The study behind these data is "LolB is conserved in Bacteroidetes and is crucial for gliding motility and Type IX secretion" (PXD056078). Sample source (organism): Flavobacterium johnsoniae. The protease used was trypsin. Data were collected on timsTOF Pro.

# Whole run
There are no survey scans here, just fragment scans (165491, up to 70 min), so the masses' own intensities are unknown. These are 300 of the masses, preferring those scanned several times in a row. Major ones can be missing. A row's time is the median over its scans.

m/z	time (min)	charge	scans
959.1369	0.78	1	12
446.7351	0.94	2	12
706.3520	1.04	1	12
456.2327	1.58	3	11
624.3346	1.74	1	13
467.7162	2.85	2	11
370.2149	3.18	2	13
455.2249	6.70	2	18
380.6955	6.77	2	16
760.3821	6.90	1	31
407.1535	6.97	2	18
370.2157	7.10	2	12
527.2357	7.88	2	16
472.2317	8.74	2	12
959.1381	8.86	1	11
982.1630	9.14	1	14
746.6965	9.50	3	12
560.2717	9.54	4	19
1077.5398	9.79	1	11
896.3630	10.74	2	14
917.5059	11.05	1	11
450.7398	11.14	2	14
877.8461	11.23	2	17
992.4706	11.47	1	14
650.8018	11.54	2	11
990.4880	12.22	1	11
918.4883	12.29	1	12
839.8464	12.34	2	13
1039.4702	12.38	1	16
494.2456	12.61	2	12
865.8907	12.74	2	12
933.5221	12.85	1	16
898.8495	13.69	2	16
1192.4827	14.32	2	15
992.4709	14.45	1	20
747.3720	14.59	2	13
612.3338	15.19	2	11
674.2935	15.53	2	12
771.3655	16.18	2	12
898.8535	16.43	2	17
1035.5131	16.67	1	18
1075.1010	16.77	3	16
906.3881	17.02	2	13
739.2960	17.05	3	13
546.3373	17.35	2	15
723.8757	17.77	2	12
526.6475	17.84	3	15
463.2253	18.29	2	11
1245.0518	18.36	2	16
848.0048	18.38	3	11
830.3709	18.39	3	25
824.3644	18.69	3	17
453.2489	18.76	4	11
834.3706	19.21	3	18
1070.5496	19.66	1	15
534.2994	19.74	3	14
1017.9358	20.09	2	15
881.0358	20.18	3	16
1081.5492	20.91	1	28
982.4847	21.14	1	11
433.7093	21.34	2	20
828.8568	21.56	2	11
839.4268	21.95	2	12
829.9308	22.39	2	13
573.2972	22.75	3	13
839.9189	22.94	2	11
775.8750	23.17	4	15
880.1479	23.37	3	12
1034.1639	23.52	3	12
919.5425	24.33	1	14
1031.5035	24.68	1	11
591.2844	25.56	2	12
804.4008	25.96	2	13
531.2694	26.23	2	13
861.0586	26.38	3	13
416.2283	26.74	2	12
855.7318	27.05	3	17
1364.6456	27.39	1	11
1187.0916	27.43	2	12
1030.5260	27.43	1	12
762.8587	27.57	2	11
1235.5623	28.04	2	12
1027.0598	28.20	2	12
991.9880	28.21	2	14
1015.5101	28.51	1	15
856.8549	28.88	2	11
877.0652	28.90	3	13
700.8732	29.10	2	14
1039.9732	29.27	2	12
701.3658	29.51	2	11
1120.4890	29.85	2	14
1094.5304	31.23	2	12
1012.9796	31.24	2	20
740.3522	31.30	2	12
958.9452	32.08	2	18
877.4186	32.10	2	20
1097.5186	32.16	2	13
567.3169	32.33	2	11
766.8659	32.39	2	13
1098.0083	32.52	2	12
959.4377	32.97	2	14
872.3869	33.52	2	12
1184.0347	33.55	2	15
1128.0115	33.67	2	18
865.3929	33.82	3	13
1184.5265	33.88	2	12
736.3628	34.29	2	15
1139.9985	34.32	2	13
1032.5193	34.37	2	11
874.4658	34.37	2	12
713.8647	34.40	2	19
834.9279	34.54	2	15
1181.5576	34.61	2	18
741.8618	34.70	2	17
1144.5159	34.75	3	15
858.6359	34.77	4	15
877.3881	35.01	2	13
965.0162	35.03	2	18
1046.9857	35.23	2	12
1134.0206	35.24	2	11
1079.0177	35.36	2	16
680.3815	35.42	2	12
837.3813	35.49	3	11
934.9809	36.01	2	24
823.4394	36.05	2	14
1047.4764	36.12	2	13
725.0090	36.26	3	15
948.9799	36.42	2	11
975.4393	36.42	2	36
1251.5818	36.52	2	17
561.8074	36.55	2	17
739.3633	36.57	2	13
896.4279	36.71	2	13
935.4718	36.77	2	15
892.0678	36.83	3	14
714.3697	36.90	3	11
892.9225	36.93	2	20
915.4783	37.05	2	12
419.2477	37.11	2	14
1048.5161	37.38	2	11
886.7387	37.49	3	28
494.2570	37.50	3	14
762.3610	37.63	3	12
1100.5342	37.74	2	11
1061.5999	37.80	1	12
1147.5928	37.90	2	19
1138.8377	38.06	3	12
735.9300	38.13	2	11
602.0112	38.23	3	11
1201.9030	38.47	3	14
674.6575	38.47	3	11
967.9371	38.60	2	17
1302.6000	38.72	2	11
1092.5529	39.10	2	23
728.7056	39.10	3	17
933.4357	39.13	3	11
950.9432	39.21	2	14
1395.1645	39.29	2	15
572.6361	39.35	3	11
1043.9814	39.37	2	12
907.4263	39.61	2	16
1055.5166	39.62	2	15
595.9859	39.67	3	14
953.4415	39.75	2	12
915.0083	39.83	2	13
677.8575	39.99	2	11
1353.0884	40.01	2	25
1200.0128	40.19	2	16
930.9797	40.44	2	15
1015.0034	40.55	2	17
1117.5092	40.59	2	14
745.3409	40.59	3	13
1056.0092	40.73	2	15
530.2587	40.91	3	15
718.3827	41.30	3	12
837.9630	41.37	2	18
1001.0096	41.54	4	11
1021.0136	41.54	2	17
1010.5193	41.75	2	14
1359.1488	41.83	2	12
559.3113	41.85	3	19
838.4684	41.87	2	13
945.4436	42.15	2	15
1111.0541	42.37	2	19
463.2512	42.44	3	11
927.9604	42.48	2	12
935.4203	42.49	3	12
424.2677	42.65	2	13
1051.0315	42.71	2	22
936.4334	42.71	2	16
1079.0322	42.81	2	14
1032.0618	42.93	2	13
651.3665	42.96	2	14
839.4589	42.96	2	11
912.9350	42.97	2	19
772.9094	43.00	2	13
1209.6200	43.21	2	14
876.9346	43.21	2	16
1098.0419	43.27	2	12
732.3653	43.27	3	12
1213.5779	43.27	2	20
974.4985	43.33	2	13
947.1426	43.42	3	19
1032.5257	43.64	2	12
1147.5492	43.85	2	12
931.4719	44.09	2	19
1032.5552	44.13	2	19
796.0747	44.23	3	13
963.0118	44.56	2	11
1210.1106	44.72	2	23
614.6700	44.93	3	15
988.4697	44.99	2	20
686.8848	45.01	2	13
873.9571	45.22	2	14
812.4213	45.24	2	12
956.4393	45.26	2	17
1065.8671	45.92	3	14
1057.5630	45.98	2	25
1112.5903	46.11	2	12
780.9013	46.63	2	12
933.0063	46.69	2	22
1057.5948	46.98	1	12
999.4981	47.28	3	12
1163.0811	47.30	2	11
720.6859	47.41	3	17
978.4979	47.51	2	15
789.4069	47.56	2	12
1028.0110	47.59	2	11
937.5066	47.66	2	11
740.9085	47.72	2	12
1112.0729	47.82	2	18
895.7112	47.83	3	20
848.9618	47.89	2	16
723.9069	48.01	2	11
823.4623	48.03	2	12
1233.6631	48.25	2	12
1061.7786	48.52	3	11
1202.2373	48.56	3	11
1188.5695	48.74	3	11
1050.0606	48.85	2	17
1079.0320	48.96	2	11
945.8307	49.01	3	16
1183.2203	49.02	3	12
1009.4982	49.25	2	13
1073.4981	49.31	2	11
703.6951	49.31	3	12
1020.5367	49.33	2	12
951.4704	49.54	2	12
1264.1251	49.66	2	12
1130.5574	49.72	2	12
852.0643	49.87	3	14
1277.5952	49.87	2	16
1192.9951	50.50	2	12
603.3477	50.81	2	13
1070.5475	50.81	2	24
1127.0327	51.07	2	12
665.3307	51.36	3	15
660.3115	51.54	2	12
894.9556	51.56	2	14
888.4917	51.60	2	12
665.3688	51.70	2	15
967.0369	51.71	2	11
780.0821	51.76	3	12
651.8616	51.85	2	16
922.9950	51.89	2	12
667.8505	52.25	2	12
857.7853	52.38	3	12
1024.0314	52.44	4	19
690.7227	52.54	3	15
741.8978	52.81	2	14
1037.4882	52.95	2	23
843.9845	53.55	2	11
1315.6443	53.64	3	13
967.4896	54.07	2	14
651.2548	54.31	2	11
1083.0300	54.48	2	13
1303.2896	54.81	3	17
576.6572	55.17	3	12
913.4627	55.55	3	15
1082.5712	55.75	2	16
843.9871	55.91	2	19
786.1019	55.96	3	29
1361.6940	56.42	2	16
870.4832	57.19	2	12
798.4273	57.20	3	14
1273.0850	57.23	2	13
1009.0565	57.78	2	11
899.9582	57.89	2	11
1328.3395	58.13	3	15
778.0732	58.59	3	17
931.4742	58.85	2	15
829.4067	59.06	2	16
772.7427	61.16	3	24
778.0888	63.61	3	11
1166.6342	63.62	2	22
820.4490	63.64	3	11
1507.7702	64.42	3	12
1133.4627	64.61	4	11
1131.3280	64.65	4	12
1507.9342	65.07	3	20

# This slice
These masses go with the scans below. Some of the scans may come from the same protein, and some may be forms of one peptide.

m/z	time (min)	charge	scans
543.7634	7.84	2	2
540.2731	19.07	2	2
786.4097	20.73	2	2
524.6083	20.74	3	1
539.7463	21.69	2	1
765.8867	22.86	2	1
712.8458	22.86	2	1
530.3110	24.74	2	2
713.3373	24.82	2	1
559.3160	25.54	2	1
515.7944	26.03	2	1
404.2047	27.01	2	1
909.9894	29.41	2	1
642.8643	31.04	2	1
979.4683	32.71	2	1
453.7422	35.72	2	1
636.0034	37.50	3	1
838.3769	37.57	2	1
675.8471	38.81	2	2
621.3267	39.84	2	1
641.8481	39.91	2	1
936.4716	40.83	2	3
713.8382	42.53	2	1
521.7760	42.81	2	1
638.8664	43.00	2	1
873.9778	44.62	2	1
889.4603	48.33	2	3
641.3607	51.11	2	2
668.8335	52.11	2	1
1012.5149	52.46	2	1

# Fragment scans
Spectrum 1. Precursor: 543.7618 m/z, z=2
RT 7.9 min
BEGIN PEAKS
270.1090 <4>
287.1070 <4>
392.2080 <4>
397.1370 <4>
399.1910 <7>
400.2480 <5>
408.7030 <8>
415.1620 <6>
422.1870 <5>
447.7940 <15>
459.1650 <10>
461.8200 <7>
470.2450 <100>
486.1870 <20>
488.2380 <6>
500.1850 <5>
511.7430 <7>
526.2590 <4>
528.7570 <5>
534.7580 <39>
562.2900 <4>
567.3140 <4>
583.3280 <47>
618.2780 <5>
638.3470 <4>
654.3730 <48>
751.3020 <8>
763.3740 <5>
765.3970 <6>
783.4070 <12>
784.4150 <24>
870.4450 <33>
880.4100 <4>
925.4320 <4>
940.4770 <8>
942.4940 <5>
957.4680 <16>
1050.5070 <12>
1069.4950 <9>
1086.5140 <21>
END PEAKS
Candidate: ESSEAIAHSR
Confidence: 99%
Also possible: none
Protein: Phosphatidate phosphatase APP1 catalytic domain-containing protein (Fjoh_1861, A5FIS0)
Peak assignments: 470.2450 = y4; 654.3730 = y6; 583.3280 = y5; 534.7580 = precursor-18^2+; 870.4450 = y8; 1086.5140 = precursor; 486.1870 = b5-18; 957.4680 = y9; 783.4070 = y7; 765.3970 = y7-18; 392.2080 = y7^2+

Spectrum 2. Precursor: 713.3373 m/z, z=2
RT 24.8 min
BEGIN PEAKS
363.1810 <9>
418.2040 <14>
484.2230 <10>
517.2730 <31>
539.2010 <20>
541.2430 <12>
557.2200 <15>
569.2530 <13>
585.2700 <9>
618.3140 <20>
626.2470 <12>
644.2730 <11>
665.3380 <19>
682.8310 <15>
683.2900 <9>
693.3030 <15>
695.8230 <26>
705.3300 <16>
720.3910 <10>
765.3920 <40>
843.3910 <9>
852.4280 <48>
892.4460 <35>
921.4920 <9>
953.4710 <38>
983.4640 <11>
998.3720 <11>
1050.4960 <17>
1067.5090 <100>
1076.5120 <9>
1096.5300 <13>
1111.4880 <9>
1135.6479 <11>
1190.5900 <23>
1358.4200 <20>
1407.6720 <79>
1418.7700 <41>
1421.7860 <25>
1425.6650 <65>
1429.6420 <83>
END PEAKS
Candidate: N(deam)GSVNTSTFVQDR
Confidence: 85%
Also possible: something unlisted [15%]
Protein: CarboxypepD_reg-like domain-containing protein (Fjoh_4789, A5FAH9)
Peak assignments: 1067.5090 = y9; 1425.6650 = precursor; 852.4280 = y7; 765.3920 = y6; 953.4710 = y8; 517.2730 = y4; 618.3140 = y11-18^2+; 1050.4960 = y9-17; 557.2200 = b6-17; 418.2040 = y3

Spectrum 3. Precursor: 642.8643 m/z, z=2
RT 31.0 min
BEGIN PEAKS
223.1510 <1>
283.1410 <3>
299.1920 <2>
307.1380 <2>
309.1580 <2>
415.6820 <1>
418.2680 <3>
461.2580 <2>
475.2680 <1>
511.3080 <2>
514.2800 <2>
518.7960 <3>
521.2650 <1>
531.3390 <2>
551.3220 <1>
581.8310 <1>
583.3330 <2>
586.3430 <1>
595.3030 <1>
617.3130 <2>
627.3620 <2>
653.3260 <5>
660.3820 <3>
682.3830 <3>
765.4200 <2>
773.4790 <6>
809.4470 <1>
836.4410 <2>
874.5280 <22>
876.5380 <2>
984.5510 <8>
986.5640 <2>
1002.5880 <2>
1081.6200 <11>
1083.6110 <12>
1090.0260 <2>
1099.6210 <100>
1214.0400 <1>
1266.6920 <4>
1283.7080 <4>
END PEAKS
Candidate: NAPQTIELTAVK
Confidence: 99%
Also possible: none
Protein: CarboxypepD_reg-like domain-containing protein (Fjoh_4789, A5FAH9)
Peak assignments: 874.5280 = y8; 1081.6200 = y10-18; 773.4790 = y7; 283.1410 = b3; 682.3830 = internal PQTIEL; 418.2680 = y4; 1002.5880 = y9

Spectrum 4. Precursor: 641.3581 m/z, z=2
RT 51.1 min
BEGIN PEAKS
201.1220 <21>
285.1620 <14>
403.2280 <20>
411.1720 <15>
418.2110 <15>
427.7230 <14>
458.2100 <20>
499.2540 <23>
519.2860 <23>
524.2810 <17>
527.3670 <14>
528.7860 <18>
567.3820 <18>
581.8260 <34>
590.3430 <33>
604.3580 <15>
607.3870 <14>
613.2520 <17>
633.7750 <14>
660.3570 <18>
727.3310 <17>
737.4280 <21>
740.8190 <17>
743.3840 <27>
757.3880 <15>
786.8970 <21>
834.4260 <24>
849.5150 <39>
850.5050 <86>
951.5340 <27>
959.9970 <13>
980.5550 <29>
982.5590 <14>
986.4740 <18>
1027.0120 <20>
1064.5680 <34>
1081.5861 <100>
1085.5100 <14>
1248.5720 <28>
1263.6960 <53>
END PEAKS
Candidate: TVTMLFLSEIK
Confidence: 90%
Also possible: none
Protein: CarboxypepD_reg-like domain-containing protein (Fjoh_4789, A5FAH9)
Peak assignments: 1081.5861 = y9; 849.5150 = y7; 581.8260 = y10-18^2+; 1064.5680 = y9-17; 980.5550 = y8; 201.1220 = b2

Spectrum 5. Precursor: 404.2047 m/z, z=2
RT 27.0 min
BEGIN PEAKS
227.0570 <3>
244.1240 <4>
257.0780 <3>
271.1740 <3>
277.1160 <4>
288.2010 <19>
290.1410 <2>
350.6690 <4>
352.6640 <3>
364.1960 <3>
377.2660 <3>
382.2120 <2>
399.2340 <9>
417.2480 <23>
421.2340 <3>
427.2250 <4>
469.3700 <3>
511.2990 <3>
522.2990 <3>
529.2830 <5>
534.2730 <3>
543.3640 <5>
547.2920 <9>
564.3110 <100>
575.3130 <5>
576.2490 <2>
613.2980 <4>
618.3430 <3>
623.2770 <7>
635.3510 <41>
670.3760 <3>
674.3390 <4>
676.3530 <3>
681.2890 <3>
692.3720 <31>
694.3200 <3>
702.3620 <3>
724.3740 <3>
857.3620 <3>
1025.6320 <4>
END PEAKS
Candidate: DGAFELR
Confidence: 99%
Also possible: none
Protein: CarboxypepD_reg-like domain-containing protein (Fjoh_4789, A5FAH9)
Peak assignments: 564.3110 = y4; 635.3510 = y5; 692.3720 = y6; 417.2480 = y3; 288.2010 = y2; 399.2340 = y3-18; 547.2920 = y4-17; 277.1160 = internal FE; 271.1740 = y2-17

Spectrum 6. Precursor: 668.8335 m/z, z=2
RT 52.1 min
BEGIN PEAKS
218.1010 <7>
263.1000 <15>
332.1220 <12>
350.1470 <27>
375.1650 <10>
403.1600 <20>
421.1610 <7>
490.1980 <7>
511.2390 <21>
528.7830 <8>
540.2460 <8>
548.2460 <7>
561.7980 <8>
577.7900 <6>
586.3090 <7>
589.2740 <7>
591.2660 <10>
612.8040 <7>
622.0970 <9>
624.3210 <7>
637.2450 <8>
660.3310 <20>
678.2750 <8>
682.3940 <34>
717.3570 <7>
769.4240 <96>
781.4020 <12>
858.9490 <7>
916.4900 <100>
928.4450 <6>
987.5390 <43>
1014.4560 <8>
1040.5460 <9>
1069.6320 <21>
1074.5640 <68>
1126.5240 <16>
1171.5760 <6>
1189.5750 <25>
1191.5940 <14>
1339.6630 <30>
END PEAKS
Candidate: FDSAFSFQLFK
Confidence: 99%
Also possible: none
Protein: CarboxypepD_reg-like domain-containing protein (Fjoh_4789, A5FAH9)
Peak assignments: 916.4900 = y7; 769.4240 = y6; 1074.5640 = y9; 987.5390 = y8; 682.3940 = y5; 1189.5750 = y10; 403.1600 = b4-18; 660.3310 = precursor-17^2+; 263.1000 = b2; 332.1220 = b3-18; 528.7830 = y9-18^2+; 1171.5760 = y10-18

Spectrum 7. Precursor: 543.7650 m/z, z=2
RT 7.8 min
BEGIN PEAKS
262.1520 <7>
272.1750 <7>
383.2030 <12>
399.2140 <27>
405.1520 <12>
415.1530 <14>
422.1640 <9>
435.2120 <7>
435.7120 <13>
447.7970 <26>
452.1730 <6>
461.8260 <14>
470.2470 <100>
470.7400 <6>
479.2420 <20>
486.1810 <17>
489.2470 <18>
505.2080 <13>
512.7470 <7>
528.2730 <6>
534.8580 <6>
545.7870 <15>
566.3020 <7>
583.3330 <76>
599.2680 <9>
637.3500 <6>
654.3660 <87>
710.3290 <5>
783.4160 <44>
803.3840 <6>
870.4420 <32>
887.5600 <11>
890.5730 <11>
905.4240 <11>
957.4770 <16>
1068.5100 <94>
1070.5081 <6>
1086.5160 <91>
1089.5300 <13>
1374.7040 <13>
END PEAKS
Same precursor as scan 1 and at about the same time. The peaks in common include scan 1's y4, y5, y6, y7, y8 and y9.
Candidate: ESSEAIAHSR
Confidence: 99%
Also possible: none
Protein: Phosphatidate phosphatase APP1 catalytic domain-containing protein (Fjoh_1861, A5FIS0)
Peak assignments: 470.2470 = y4; 1086.5160 = precursor; 654.3660 = y6; 583.3330 = y5; 783.4160 = y7; 870.4420 = y8; 399.2140 = y3; 479.2420 = y9^2+; 486.1810 = b5-18; 957.4770 = y9; 415.1530 = b4-18; 383.2030 = y7-18^2+; 599.2680 = b6-18; 566.3020 = y5-17; 262.1520 = y2; 637.3500 = y6-17

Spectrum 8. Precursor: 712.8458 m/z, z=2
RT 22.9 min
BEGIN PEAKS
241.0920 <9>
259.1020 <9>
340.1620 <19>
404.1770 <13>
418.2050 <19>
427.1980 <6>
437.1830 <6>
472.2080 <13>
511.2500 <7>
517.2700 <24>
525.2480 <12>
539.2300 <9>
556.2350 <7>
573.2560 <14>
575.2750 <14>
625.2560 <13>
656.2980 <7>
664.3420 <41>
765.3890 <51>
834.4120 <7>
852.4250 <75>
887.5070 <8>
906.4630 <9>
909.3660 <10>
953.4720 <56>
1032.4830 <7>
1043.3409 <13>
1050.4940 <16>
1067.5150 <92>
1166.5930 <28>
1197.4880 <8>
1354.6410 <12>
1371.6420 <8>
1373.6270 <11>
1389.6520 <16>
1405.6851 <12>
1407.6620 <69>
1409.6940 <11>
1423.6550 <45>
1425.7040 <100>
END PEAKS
Relative to scan 2, the neutral mass is about 0.98 Da lighter. Recurring here: scan 2's y3, y4, y6, y7, y8 and y9.
Candidate: NGSVNTSTFVQDR
Confidence: 99%
Also possible: none
Protein: CarboxypepD_reg-like domain-containing protein (Fjoh_4789, A5FAH9)
Peak assignments: 1067.5150 = y9; 852.4250 = y7; 953.4720 = y8; 765.3890 = y6; 664.3420 = y5; 1166.5930 = y10; 517.2700 = y4; 340.1620 = b4-18; 418.2050 = y3; 1050.4940 = y9-17; 573.2560 = b6; 575.2750 = y10-17^2+; 472.2080 = b5; 404.1770 = internal NTST; 525.2480 = y9-18^2+; 241.0920 = b3-18; 259.1020 = b3; 834.4120 = y7-18; 556.2350 = b6-17

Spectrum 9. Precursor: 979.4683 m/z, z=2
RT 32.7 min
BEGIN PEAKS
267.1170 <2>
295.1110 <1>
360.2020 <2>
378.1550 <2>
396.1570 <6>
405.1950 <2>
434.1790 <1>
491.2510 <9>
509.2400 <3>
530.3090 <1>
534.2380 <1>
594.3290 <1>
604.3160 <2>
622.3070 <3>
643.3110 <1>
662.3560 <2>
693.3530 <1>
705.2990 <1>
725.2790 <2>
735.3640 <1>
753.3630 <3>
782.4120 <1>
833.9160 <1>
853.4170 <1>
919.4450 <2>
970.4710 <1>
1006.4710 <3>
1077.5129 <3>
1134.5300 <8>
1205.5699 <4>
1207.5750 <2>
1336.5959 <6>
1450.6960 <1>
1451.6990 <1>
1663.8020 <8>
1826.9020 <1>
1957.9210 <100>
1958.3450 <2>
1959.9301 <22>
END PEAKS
Candidate: MYTILMAGASEQKEEEK
Confidence: 99%
Also possible: none
Protein: CarboxypepD_reg-like domain-containing protein (Fjoh_4789, A5FAH9)
Peak assignments: 1957.9210 = precursor; 1134.5300 = y10; 1663.8020 = y15; 1336.5959 = y12; 396.1570 = b3; 1205.5699 = y11; 509.2400 = b4; 1006.4710 = y8; 1077.5129 = y9; 753.3630 = b6; 604.3160 = b5-18; 919.4450 = y7; 378.1550 = b3-18; 405.1950 = y3; 267.1170 = a2; 295.1110 = b2; 534.2380 = y4; 735.3640 = b6-18; 1826.9020 = y16; 970.4710 = precursor-18^2+

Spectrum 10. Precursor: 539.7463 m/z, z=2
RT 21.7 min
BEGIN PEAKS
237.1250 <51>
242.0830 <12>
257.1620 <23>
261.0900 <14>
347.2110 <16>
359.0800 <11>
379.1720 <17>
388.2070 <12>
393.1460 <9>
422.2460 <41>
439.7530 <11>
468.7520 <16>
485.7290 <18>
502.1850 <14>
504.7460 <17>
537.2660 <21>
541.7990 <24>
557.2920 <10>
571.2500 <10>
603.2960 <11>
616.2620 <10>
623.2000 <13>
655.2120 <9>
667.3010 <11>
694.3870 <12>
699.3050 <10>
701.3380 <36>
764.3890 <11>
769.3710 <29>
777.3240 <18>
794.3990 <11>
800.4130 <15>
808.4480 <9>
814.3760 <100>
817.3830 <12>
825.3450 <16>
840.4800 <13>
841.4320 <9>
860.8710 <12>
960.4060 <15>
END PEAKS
Candidate: TYNYDFQK
Confidence: 90%
Also possible: none
Protein: Phosphatidate phosphatase APP1 catalytic domain-containing protein (Fjoh_1861, A5FIS0)
Peak assignments: 814.3760 = y6; 237.1250 = a2; 422.2460 = y3; 257.1620 = y2-18; 537.2660 = y4; 960.4060 = y7-17

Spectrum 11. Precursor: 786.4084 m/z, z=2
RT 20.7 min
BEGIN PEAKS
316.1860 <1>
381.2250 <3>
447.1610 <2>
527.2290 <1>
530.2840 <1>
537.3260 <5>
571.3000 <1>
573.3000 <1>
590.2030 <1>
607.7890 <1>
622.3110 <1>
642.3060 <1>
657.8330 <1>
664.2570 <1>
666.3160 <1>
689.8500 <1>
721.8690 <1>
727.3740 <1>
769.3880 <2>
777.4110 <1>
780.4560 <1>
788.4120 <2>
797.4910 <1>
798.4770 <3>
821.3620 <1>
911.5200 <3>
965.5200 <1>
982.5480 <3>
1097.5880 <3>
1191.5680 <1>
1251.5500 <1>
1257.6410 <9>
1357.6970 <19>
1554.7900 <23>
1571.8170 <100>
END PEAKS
Candidate: TITC(cam)NANFIRPHK
Confidence: 99%
Also possible: none
Protein: Phosphatidate phosphatase APP1 catalytic domain-containing protein (Fjoh_1861, A5FIS0)
Peak assignments: 1571.8170 = precursor; 1357.6970 = y11; 537.3260 = y4; 911.5200 = y7; 381.2250 = y3; 982.5480 = y8; 780.4560 = y6-17; 777.4110 = precursor-18^2+; 797.4910 = y6; 727.3740 = y12-17^2+; 316.1860 = b3; 965.5200 = y8-17

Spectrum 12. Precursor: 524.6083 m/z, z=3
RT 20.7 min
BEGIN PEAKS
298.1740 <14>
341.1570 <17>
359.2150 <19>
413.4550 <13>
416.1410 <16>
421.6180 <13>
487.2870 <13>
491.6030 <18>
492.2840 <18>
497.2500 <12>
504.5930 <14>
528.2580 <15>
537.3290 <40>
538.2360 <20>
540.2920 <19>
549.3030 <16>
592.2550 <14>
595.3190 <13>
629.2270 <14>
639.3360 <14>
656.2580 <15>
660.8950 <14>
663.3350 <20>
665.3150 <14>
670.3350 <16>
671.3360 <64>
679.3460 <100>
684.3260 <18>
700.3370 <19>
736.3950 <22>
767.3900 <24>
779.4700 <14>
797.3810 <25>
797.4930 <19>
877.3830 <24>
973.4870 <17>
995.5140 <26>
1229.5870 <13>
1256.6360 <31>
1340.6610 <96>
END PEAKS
Candidate: TITC(cam)NANFIRPHK
Confidence: 90%
Also possible: none
Protein: Phosphatidate phosphatase APP1 catalytic domain-containing protein (Fjoh_1861, A5FIS0)
Peak assignments: 679.3460 = y11^2+; 1340.6610 = y11-17; 537.3290 = y4; 1256.6360 = y10; 797.4930 = y6; 540.2920 = y9-17^2+; 670.3350 = y11-18^2+; 298.1740 = b3-18

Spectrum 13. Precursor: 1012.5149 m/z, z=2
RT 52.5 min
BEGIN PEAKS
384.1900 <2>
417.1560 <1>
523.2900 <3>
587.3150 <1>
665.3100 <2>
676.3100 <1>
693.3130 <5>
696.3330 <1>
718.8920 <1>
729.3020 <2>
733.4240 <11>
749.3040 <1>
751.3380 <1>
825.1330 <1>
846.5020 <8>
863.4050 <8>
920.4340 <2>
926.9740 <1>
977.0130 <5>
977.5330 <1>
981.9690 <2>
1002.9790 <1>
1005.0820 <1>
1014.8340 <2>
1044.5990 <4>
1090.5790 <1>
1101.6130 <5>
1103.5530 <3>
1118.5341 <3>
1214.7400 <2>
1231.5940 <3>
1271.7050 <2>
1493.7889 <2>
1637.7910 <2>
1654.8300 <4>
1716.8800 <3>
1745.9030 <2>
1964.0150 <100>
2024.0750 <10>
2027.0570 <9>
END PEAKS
Candidate: SGQEKYQITVFGEEPRR
Confidence: 60%
Also possible: something unlisted [40%]
Protein: Nitrite reductase large subunit (BKM63_22315, A0A1J7CDG0), if the peptide is right
Peak assignments: 693.3130 = b6; 1090.5790 = y9

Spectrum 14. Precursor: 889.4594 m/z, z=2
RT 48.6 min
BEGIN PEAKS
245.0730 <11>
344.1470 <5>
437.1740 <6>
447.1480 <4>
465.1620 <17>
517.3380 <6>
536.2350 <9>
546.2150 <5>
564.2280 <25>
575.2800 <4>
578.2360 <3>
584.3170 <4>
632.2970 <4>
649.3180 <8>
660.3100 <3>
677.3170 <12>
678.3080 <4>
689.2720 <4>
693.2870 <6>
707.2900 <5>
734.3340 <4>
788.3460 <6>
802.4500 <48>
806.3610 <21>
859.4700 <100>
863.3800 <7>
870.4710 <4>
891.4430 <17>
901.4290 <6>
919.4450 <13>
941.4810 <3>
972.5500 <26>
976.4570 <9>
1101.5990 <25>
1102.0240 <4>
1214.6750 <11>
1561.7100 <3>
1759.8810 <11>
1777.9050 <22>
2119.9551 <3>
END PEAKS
Candidate: GYDEVLEIGPGMGVLTK
Confidence: 90%
Also possible: none
Protein: Ribosomal RNA small subunit methyltransferase A (rsmA, A5FLP4)
Peak assignments: 859.4700 = y9; 802.4500 = y8; 972.5500 = y10; 564.2280 = b5; 1101.5990 = y11; 1777.9050 = precursor; 806.3610 = b7; 465.1620 = b4; 891.4430 = a8; 919.4450 = b8; 677.3170 = b6; 1214.6750 = y12; 536.2350 = a5; 976.4570 = b9; 649.3180 = a6; 517.3380 = y5; 788.3460 = b7-18; 901.4290 = b8-18; 344.1470 = internal DEV; 546.2150 = b5-18; 447.1480 = b4-18

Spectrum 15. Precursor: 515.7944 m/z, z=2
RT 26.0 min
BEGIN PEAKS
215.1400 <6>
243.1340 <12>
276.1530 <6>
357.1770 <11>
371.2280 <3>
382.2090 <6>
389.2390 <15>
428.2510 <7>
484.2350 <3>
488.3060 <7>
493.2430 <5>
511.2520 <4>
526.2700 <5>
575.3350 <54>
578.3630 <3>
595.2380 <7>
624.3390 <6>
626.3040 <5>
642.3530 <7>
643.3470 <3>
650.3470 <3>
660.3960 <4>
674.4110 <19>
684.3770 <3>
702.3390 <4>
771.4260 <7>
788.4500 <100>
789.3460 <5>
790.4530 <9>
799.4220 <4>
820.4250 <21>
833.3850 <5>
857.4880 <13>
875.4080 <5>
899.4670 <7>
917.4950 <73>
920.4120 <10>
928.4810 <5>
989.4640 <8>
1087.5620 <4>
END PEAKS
Candidate: IENVSVLEK
Confidence: 99%
Also possible: none
Protein: CarboxypepD_reg-like domain-containing protein (Fjoh_4789, A5FAH9)
Peak assignments: 788.4500 = y7; 917.4950 = y8; 575.3350 = y5; 674.4110 = y6; 389.2390 = y3; 243.1340 = b2; 357.1770 = b3; 488.3060 = y4; 642.3530 = b6; 771.4260 = y7-17; 624.3390 = b6-18; 215.1400 = a2; 276.1530 = y2; 371.2280 = y3-18

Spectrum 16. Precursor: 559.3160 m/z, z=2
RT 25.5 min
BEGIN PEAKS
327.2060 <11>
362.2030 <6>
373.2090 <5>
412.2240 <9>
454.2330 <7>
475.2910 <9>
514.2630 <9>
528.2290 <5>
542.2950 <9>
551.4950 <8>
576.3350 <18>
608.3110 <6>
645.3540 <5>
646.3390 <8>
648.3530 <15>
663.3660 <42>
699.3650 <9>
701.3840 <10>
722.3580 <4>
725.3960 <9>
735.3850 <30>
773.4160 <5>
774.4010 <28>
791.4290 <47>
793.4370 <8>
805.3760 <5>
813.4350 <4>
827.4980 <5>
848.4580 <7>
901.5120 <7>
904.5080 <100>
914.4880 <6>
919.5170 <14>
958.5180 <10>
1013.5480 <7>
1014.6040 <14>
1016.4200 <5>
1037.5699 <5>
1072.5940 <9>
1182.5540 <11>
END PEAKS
Candidate: NVLQSTLTNK
Confidence: 99%
Also possible: none
Protein: CarboxypepD_reg-like domain-containing protein (Fjoh_4789, A5FAH9)
Peak assignments: 904.5080 = y8; 791.4290 = y7; 663.3660 = y6; 774.4010 = y7-17; 576.3350 = y5; 327.2060 = b3; 542.2950 = b5; 475.2910 = y4; 646.3390 = y6-17; 362.2030 = y3; 645.3540 = y6-18; 773.4160 = y7-18

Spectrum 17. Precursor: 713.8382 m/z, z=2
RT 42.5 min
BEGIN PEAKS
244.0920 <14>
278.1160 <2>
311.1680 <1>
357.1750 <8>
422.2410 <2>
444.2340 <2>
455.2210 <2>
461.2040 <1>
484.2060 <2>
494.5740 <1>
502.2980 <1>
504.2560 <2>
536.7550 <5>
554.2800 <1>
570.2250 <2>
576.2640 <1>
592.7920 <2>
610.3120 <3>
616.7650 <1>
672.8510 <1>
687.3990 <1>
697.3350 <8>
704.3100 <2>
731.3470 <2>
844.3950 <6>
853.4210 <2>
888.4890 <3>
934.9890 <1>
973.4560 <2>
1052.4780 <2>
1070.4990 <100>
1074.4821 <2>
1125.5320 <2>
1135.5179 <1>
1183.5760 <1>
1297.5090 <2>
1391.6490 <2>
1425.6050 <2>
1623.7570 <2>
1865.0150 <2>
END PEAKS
Candidate: DQIPEFSGMFQK
Confidence: 99%
Also possible: none
Protein: Ribosomal RNA small subunit methyltransferase A (rsmA, A5FLP4)
Peak assignments: 1070.4990 = y9; 244.0920 = b2; 697.3350 = y6; 357.1750 = b3; 844.3950 = y7; 610.3120 = y5; 1052.4780 = y9-18; 973.4560 = y8; 422.2410 = y3; 461.2040 = internal PEFS; 1183.5760 = y10

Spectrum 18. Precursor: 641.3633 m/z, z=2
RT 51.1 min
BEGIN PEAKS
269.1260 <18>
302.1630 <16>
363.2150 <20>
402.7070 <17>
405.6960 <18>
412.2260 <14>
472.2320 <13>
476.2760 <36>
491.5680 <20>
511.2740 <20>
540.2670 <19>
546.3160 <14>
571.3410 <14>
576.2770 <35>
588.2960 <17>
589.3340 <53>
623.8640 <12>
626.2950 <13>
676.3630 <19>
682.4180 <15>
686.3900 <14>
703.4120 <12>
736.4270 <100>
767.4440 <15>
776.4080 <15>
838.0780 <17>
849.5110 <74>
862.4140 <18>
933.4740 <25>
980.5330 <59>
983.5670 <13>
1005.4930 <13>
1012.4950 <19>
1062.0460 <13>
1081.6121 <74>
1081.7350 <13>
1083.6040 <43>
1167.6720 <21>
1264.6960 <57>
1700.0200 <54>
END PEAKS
Candidate: TVTMLFLSEIK
Confidence: 99%
Also possible: none
Protein: CarboxypepD_reg-like domain-containing protein (Fjoh_4789, A5FAH9)
Peak assignments: 736.4270 = y6; 1081.6121 = y9; 849.5110 = y7; 980.5330 = y8; 476.2760 = y4; 571.3410 = y5-18

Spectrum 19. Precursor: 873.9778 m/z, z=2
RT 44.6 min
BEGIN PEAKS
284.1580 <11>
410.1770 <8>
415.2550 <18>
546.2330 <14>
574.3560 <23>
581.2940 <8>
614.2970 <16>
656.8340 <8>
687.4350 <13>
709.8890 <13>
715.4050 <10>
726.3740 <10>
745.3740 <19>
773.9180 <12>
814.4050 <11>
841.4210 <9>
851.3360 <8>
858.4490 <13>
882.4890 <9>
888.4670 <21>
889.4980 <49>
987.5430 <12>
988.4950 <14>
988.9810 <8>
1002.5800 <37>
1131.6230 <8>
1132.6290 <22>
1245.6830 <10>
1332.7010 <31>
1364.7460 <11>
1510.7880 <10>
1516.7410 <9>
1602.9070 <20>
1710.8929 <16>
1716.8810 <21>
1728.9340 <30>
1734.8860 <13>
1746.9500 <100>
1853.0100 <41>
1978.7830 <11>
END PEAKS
Candidate: ISITSNEISDINLSIK
Confidence: 99%
Also possible: none
Protein: CarboxypepD_reg-like domain-containing protein (Fjoh_4789, A5FAH9)
Peak assignments: 1746.9500 = precursor; 889.4980 = y8; 1002.5800 = y9; 1332.7010 = y12; 574.3560 = y5; 745.3740 = b7; 415.2550 = b4; 687.4350 = y6; 858.4490 = b8; 773.9180 = y14^2+; 841.4210 = b8-17; 1131.6230 = y10

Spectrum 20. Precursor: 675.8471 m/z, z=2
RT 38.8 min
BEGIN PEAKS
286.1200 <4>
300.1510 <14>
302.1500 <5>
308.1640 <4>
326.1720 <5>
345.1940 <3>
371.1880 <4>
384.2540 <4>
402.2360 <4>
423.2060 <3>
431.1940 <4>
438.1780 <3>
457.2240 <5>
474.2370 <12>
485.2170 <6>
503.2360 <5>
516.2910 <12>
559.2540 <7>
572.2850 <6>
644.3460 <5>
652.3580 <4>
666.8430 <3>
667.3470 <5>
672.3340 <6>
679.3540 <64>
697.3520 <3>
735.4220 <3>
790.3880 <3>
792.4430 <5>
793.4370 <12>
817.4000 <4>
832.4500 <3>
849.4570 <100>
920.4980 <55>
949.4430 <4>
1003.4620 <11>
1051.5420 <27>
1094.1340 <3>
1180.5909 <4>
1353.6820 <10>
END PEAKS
Candidate: GLEMAGLYNINR
Confidence: 99%
Also possible: none
Protein: CarboxypepD_reg-like domain-containing protein (Fjoh_4789, A5FAH9)
Peak assignments: 849.4570 = y7; 679.3540 = y5; 920.4980 = y8; 1051.5420 = y9; 300.1510 = b3; 516.2910 = y4; 559.2540 = b6; 672.3340 = b7; 792.4430 = y6; 644.3460 = a7; 1180.5909 = y10; 817.4000 = b8-18; 431.1940 = b4; 949.4430 = b9; 666.8430 = precursor-18^2+

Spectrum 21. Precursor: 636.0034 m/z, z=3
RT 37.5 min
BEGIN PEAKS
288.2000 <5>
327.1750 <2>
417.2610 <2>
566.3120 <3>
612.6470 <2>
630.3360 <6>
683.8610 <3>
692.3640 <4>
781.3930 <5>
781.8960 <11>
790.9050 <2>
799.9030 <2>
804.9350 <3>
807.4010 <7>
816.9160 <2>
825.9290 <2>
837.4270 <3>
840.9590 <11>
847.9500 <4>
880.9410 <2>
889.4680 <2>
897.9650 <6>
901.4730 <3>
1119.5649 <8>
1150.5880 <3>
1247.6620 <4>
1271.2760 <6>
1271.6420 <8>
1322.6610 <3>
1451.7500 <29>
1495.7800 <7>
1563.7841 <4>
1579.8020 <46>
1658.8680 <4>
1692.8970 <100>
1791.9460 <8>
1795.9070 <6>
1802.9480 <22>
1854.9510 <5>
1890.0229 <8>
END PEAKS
Against scan 16, the neutral mass is about 788.37 Da heavier. Shifted by that mass: that scan's y3 to 1150.5880 (y10 here), y6 to 1451.7500 (y13 here), y7 to 1579.8020 (y14 here), y8 to 1692.8970 (y15 here).
Candidate: NVLQSTLTNKDGAFELR
Confidence: 99%
Also possible: none
Protein: CarboxypepD_reg-like domain-containing protein (Fjoh_4789, A5FAH9)
Peak assignments: 1692.8970 = y15; 1579.8020 = y14; 1451.7500 = y13; 781.8960 = y14-17^2+; 1791.9460 = y16; 1271.6420 = b12; 807.4010 = y7; 630.3360 = precursor-17^3+; 288.2000 = y2; 781.3930 = y14-18^2+; 692.3640 = y6; 1150.5880 = y10

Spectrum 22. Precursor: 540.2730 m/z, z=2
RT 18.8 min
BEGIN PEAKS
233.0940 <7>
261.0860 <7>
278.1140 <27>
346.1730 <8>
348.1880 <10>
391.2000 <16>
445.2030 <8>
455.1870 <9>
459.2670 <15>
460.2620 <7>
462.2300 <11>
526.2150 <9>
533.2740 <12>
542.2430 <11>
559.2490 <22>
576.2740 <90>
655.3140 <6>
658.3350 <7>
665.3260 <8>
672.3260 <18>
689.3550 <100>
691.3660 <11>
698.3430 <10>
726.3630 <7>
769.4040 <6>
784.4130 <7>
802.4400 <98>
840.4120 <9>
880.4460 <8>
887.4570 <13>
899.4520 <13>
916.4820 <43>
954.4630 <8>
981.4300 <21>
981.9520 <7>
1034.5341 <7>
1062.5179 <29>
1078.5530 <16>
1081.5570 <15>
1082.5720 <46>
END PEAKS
Candidate: YNIINNNSK
Confidence: 90%
Also possible: none
Protein: CarboxypepD_reg-like domain-containing protein (Fjoh_4789, A5FAH9)
Peak assignments: 689.3550 = y6; 802.4400 = y7; 576.2740 = y5; 916.4820 = y8; 278.1140 = b2; 559.2490 = y5-17; 672.3260 = y6-17; 391.2000 = b3; 899.4520 = y8-17; 462.2300 = y4; 348.1880 = y3; 445.2030 = y4-17; 261.0860 = b2-17

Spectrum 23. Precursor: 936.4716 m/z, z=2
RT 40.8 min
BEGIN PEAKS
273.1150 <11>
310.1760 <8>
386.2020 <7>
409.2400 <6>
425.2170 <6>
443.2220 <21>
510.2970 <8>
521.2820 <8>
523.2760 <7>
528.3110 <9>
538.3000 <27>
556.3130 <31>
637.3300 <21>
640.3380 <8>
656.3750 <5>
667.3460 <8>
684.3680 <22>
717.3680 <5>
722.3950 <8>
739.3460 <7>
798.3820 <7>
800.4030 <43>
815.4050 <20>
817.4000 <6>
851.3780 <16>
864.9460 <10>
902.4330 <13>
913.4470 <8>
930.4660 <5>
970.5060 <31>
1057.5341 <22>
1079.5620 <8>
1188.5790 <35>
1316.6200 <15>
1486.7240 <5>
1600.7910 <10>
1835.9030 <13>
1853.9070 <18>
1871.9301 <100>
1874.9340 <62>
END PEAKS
Candidate: GSQIGLQMSGIYNNVYK
Confidence: 99%
Also possible: none
Protein: CarboxypepD_reg-like domain-containing protein (Fjoh_4789, A5FAH9)
Peak assignments: 1871.9301 = precursor; 800.4030 = y6; 1188.5790 = y10; 970.5060 = y8; 556.3130 = b6; 538.3000 = b6-18; 1057.5341 = y9; 684.3680 = b7; 637.3300 = y5; 443.2220 = b5; 815.4050 = b8; 1316.6200 = y11; 902.4330 = b9; 273.1150 = b3; 528.3110 = a6; 667.3460 = b7-17; 310.1760 = y2; 386.2020 = b4; 798.3820 = b8-17; 409.2400 = y3; 425.2170 = b5-18; 1486.7240 = y13; 656.3750 = a7

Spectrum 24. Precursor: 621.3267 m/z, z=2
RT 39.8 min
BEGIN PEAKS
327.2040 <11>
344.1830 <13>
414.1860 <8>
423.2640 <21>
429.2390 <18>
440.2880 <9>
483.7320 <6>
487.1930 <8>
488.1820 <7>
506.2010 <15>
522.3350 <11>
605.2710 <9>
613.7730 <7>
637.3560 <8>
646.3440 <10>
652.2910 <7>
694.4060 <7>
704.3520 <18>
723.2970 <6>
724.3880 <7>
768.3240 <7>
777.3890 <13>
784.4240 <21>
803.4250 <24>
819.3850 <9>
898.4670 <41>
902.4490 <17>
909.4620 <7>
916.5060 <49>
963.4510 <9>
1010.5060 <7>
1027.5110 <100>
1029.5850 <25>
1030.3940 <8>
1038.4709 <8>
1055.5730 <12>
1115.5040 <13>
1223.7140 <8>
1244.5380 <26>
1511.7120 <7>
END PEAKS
Candidate: TIENFDVYLK
Confidence: 99%
Also possible: none
Protein: Phosphatidate phosphatase APP1 catalytic domain-containing protein (Fjoh_1861, A5FIS0)
Peak assignments: 1027.5110 = y8; 898.4670 = y7; 423.2640 = y3; 784.4240 = y6; 344.1830 = b3; 522.3350 = y4; 819.3850 = b7; 637.3560 = y5

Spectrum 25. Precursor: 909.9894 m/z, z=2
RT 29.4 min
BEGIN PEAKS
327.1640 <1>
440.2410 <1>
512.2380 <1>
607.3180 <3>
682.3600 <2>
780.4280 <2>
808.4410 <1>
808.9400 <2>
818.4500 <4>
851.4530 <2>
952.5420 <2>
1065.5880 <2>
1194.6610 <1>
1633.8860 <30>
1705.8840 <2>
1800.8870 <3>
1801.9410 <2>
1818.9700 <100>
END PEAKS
Candidate: NAPQTIELTAVKENYK
Confidence: 90%
Also possible: none
Protein: CarboxypepD_reg-like domain-containing protein (Fjoh_4789, A5FAH9)
Peak assignments: 1633.8860 = y14; 607.3180 = b6-18; 780.4280 = y6; 808.9400 = y14-17^2+; 851.4530 = y7; 1065.5880 = y9; 327.1640 = internal PQT; 512.2380 = b5; 808.4410 = y14-18^2+

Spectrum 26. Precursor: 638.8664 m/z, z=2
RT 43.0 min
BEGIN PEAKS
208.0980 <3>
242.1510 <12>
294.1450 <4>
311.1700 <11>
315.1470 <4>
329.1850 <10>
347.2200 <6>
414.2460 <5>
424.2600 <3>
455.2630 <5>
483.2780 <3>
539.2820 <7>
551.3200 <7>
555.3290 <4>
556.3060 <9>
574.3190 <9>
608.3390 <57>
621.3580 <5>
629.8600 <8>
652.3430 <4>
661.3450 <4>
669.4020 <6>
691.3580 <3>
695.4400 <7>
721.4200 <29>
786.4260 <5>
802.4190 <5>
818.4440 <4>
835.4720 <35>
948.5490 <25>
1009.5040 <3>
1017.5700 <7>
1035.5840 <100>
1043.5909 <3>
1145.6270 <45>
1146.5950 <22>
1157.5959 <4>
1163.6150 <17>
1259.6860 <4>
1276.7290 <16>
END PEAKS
Candidate: IQSLNLGGFISK
Confidence: 99%
Also possible: none
Protein: CarboxypepD_reg-like domain-containing protein (Fjoh_4789, A5FAH9)
Peak assignments: 1035.5840 = y10; 608.3390 = y6; 1145.6270 = y11-18; 835.4720 = y8; 721.4200 = y7; 948.5490 = y9; 1146.5950 = y11-17; 1276.7290 = precursor; 242.1510 = b2; 311.1700 = b3-18; 329.1850 = b3; 556.3060 = b5; 629.8600 = precursor-18^2+; 551.3200 = y5; 1017.5700 = y10-18; 539.2820 = b5-17; 669.4020 = b6; 818.4440 = y8-17; 1043.5909 = b10; 424.2600 = b4-18

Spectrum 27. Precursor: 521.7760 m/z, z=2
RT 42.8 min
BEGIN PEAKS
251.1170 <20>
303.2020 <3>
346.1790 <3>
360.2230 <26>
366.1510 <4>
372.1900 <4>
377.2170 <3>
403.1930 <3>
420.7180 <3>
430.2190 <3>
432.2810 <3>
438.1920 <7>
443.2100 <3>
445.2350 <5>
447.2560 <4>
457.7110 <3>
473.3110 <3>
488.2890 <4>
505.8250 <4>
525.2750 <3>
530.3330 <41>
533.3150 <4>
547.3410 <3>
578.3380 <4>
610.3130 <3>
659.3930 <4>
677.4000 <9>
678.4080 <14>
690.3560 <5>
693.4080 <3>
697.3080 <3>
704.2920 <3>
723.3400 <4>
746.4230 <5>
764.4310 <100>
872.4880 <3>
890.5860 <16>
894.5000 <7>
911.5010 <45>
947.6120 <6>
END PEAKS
Candidate: MFSFGIGVGK
Confidence: 99%
Also possible: none
Protein: CarboxypepD_reg-like domain-containing protein (Fjoh_4789, A5FAH9)
Peak assignments: 764.4310 = y8; 911.5010 = y9; 530.3330 = y6; 360.2230 = y4; 251.1170 = a2; 677.4000 = y7; 746.4230 = y8-18; 366.1510 = b3; 447.2560 = y9-18^2+; 473.3110 = y5; 303.2020 = y3

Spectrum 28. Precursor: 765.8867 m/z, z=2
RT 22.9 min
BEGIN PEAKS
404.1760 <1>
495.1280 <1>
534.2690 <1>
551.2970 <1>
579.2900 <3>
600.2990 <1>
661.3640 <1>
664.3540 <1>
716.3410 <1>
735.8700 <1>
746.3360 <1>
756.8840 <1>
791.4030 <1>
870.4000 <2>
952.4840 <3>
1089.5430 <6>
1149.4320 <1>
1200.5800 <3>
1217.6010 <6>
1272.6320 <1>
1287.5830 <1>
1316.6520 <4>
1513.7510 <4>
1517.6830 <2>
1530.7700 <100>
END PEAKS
Candidate: DVVQHYQALSSAGR
Confidence: 90%
Also possible: none
Protein: Phosphatidate phosphatase APP1 catalytic domain-containing protein (Fjoh_1861, A5FIS0)
Peak assignments: 1530.7700 = precursor; 1089.5430 = y10; 1217.6010 = y11; 1316.6520 = y12; 579.2900 = b5; 1200.5800 = y11-17; 952.4840 = y9; 870.4000 = b7; 756.8840 = precursor-18^2+; 661.3640 = y7; 551.2970 = a5; 600.2990 = y11-18^2+

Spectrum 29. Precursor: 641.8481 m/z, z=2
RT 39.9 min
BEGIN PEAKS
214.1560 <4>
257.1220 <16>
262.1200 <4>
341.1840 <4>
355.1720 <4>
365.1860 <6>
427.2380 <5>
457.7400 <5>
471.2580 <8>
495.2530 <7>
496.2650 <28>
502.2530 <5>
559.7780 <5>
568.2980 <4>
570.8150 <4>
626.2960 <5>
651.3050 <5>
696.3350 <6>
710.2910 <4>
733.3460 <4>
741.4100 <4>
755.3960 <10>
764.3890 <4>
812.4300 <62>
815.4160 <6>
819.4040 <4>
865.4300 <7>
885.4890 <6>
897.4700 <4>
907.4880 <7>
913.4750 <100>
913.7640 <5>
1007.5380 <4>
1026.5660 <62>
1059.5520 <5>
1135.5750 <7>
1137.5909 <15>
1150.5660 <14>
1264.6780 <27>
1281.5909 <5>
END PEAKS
Candidate: GAQITGLFNYAK
Confidence: 90%
Also possible: none
Protein: CarboxypepD_reg-like domain-containing protein (Fjoh_4789, A5FAH9)
Peak assignments: 913.4750 = y8; 812.4300 = y7; 1026.5660 = y9; 257.1220 = b3; 1137.5909 = y10-17; 755.3960 = y6; 471.2580 = b5; 495.2530 = y4; 262.1200 = internal FN

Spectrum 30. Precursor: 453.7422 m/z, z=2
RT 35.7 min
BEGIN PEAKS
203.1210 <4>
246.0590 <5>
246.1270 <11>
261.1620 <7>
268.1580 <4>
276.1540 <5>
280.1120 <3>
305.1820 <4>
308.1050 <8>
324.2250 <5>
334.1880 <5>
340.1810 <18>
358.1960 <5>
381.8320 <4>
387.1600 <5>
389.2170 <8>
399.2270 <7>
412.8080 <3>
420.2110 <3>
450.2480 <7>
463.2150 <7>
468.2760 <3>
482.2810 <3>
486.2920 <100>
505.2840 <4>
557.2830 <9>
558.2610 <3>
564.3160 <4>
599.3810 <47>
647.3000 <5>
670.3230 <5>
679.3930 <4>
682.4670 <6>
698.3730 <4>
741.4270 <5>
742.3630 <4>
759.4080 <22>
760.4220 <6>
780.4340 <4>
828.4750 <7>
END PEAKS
Candidate: FC(cam)IPLEK
Confidence: 99%
Also possible: none
Protein: Phosphatidate phosphatase APP1 catalytic domain-containing protein (Fjoh_1861, A5FIS0)
Peak assignments: 486.2920 = y4; 599.3810 = y5; 759.4080 = y6; 308.1050 = b2; 276.1540 = y2; 742.3630 = b6-18; 280.1120 = a2; 468.2760 = y4-18

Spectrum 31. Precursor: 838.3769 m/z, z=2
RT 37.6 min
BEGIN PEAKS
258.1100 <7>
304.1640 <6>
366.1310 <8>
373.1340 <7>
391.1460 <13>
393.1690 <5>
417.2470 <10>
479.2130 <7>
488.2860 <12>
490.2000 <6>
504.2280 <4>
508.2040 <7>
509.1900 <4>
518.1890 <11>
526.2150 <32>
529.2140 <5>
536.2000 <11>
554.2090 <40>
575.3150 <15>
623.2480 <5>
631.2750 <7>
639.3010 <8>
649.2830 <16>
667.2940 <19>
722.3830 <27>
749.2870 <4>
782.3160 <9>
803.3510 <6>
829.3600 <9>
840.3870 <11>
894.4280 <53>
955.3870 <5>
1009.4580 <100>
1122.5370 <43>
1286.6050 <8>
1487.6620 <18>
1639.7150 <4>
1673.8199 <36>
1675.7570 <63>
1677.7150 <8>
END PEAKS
Candidate: STSDYIDGDFSAIER
Confidence: 99%
Also possible: none
Protein: CarboxypepD_reg-like domain-containing protein (Fjoh_4789, A5FAH9)
Peak assignments: 1009.4580 = y9; 894.4280 = y8; 1122.5370 = y10; 554.2090 = b5; 526.2150 = a5; 722.3830 = y6; 667.2940 = b6; 1487.6620 = y13; 649.2830 = b6-18; 575.3150 = y5; 391.1460 = b4; 488.2860 = y4; 536.2000 = b5-18; 417.2470 = y3; 782.3160 = b7; 366.1310 = internal SDY; 639.3010 = a6; 373.1340 = b4-18; 258.1100 = b3-18; 479.2130 = internal SDYI; 304.1640 = y2

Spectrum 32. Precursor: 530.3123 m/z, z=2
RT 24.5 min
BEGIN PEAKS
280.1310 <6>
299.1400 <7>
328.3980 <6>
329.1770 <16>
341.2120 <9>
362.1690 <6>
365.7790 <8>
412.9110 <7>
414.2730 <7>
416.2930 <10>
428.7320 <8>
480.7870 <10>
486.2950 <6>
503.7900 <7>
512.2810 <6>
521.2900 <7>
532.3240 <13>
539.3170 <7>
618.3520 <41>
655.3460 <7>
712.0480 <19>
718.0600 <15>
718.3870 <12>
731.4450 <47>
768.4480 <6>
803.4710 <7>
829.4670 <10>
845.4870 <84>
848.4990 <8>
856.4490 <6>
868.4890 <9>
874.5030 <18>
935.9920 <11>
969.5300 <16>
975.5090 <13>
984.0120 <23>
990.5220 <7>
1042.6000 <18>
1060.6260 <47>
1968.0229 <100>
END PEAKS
Candidate: TLNLSDKLR
Confidence: 99%
Also possible: none
Protein: Ribosomal RNA small subunit methyltransferase A (rsmA, A5FLP4)
Peak assignments: 845.4870 = y7; 731.4450 = y6; 618.3520 = y5; 329.1770 = b3; 416.2930 = y3; 868.4890 = b8-17; 512.2810 = b5-17

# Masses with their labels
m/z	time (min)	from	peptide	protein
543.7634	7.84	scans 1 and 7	ESSEAIAHSR	Phosphatidate phosphatase APP1 catalytic domain-containing protein (A5FIS0)
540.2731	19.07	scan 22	YNIINNNSK	CarboxypepD_reg-like domain-containing protein (A5FAH9)
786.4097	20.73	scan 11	TITC(cam)NANFIRPHK	Phosphatidate phosphatase APP1 catalytic domain-containing protein (A5FIS0)
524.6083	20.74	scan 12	TITC(cam)NANFIRPHK	Phosphatidate phosphatase APP1 catalytic domain-containing protein (A5FIS0)
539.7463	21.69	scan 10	TYNYDFQK	Phosphatidate phosphatase APP1 catalytic domain-containing protein (A5FIS0)
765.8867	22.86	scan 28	DVVQHYQALSSAGR	Phosphatidate phosphatase APP1 catalytic domain-containing protein (A5FIS0)
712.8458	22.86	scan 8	NGSVNTSTFVQDR	CarboxypepD_reg-like domain-containing protein (A5FAH9)
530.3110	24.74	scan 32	TLNLSDKLR	rsmA
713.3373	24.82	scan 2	N(deam)GSVNTSTFVQDR	CarboxypepD_reg-like domain-containing protein (A5FAH9)
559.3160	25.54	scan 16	NVLQSTLTNK	CarboxypepD_reg-like domain-containing protein (A5FAH9)
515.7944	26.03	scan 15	IENVSVLEK	CarboxypepD_reg-like domain-containing protein (A5FAH9)
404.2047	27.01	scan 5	DGAFELR	CarboxypepD_reg-like domain-containing protein (A5FAH9)
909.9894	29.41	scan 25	NAPQTIELTAVKENYK	CarboxypepD_reg-like domain-containing protein (A5FAH9)
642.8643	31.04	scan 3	NAPQTIELTAVK	CarboxypepD_reg-like domain-containing protein (A5FAH9)
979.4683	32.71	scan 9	MYTILMAGASEQKEEEK	CarboxypepD_reg-like domain-containing protein (A5FAH9)
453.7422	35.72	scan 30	FC(cam)IPLEK	Phosphatidate phosphatase APP1 catalytic domain-containing protein (A5FIS0)
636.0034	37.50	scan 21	NVLQSTLTNKDGAFELR	CarboxypepD_reg-like domain-containing protein (A5FAH9)
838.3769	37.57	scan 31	STSDYIDGDFSAIER	CarboxypepD_reg-like domain-containing protein (A5FAH9)
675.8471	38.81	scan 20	GLEMAGLYNINR	CarboxypepD_reg-like domain-containing protein (A5FAH9)
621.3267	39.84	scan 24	TIENFDVYLK	Phosphatidate phosphatase APP1 catalytic domain-containing protein (A5FIS0)
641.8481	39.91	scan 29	GAQITGLFNYAK	CarboxypepD_reg-like domain-containing protein (A5FAH9)
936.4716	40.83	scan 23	GSQIGLQMSGIYNNVYK	CarboxypepD_reg-like domain-containing protein (A5FAH9)
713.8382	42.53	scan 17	DQIPEFSGMFQK	rsmA
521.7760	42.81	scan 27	MFSFGIGVGK	CarboxypepD_reg-like domain-containing protein (A5FAH9)
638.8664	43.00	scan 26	IQSLNLGGFISK	CarboxypepD_reg-like domain-containing protein (A5FAH9)
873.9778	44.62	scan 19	ISITSNEISDINLSIK	CarboxypepD_reg-like domain-containing protein (A5FAH9)
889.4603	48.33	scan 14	GYDEVLEIGPGMGVLTK	rsmA
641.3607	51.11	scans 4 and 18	TVTMLFLSEIK	CarboxypepD_reg-like domain-containing protein (A5FAH9)
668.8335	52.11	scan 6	FDSAFSFQLFK	CarboxypepD_reg-like domain-containing protein (A5FAH9)
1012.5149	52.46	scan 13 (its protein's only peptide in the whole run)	SGQEKYQITVFGEEPRR (uncertain)	Nitrite reductase large subunit (A0A1J7CDG0), if the peptide is right (rests on one peptide)

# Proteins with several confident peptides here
- Scans 1, 7, 10, 11, 12, 24, 28 and 30: 6 peptides of Phosphatidate phosphatase APP1 catalytic domain-containing protein (Fjoh_1861, A5FIS0). These scans cover residues 27-34, 51-60, 78-84, 103-115, 156-169 and 305-314 of its 320 residues.
- Scans 2, 3, 4, 5, 6, 8, 9, 15, 16, 18, 19, 20, 21, 22, 23, 25, 26, 27, 29 and 31: 18 peptides of CarboxypepD_reg-like domain-containing protein (Fjoh_4789, A5FAH9). These scans cover residues 140-165, 168-194, 202-216, 230-241, 280-291, 340-356, 392-403, 437-452, 458-484, 517-527, 548-560 and 564-572 of its 587 residues.
- Scans 14, 17 and 32: 3 peptides of Ribosomal RNA small subunit methyltransferase A (rsmA, A5FLP4). These scans cover residues 32-48, 123-134 and 222-230 of its 261 residues.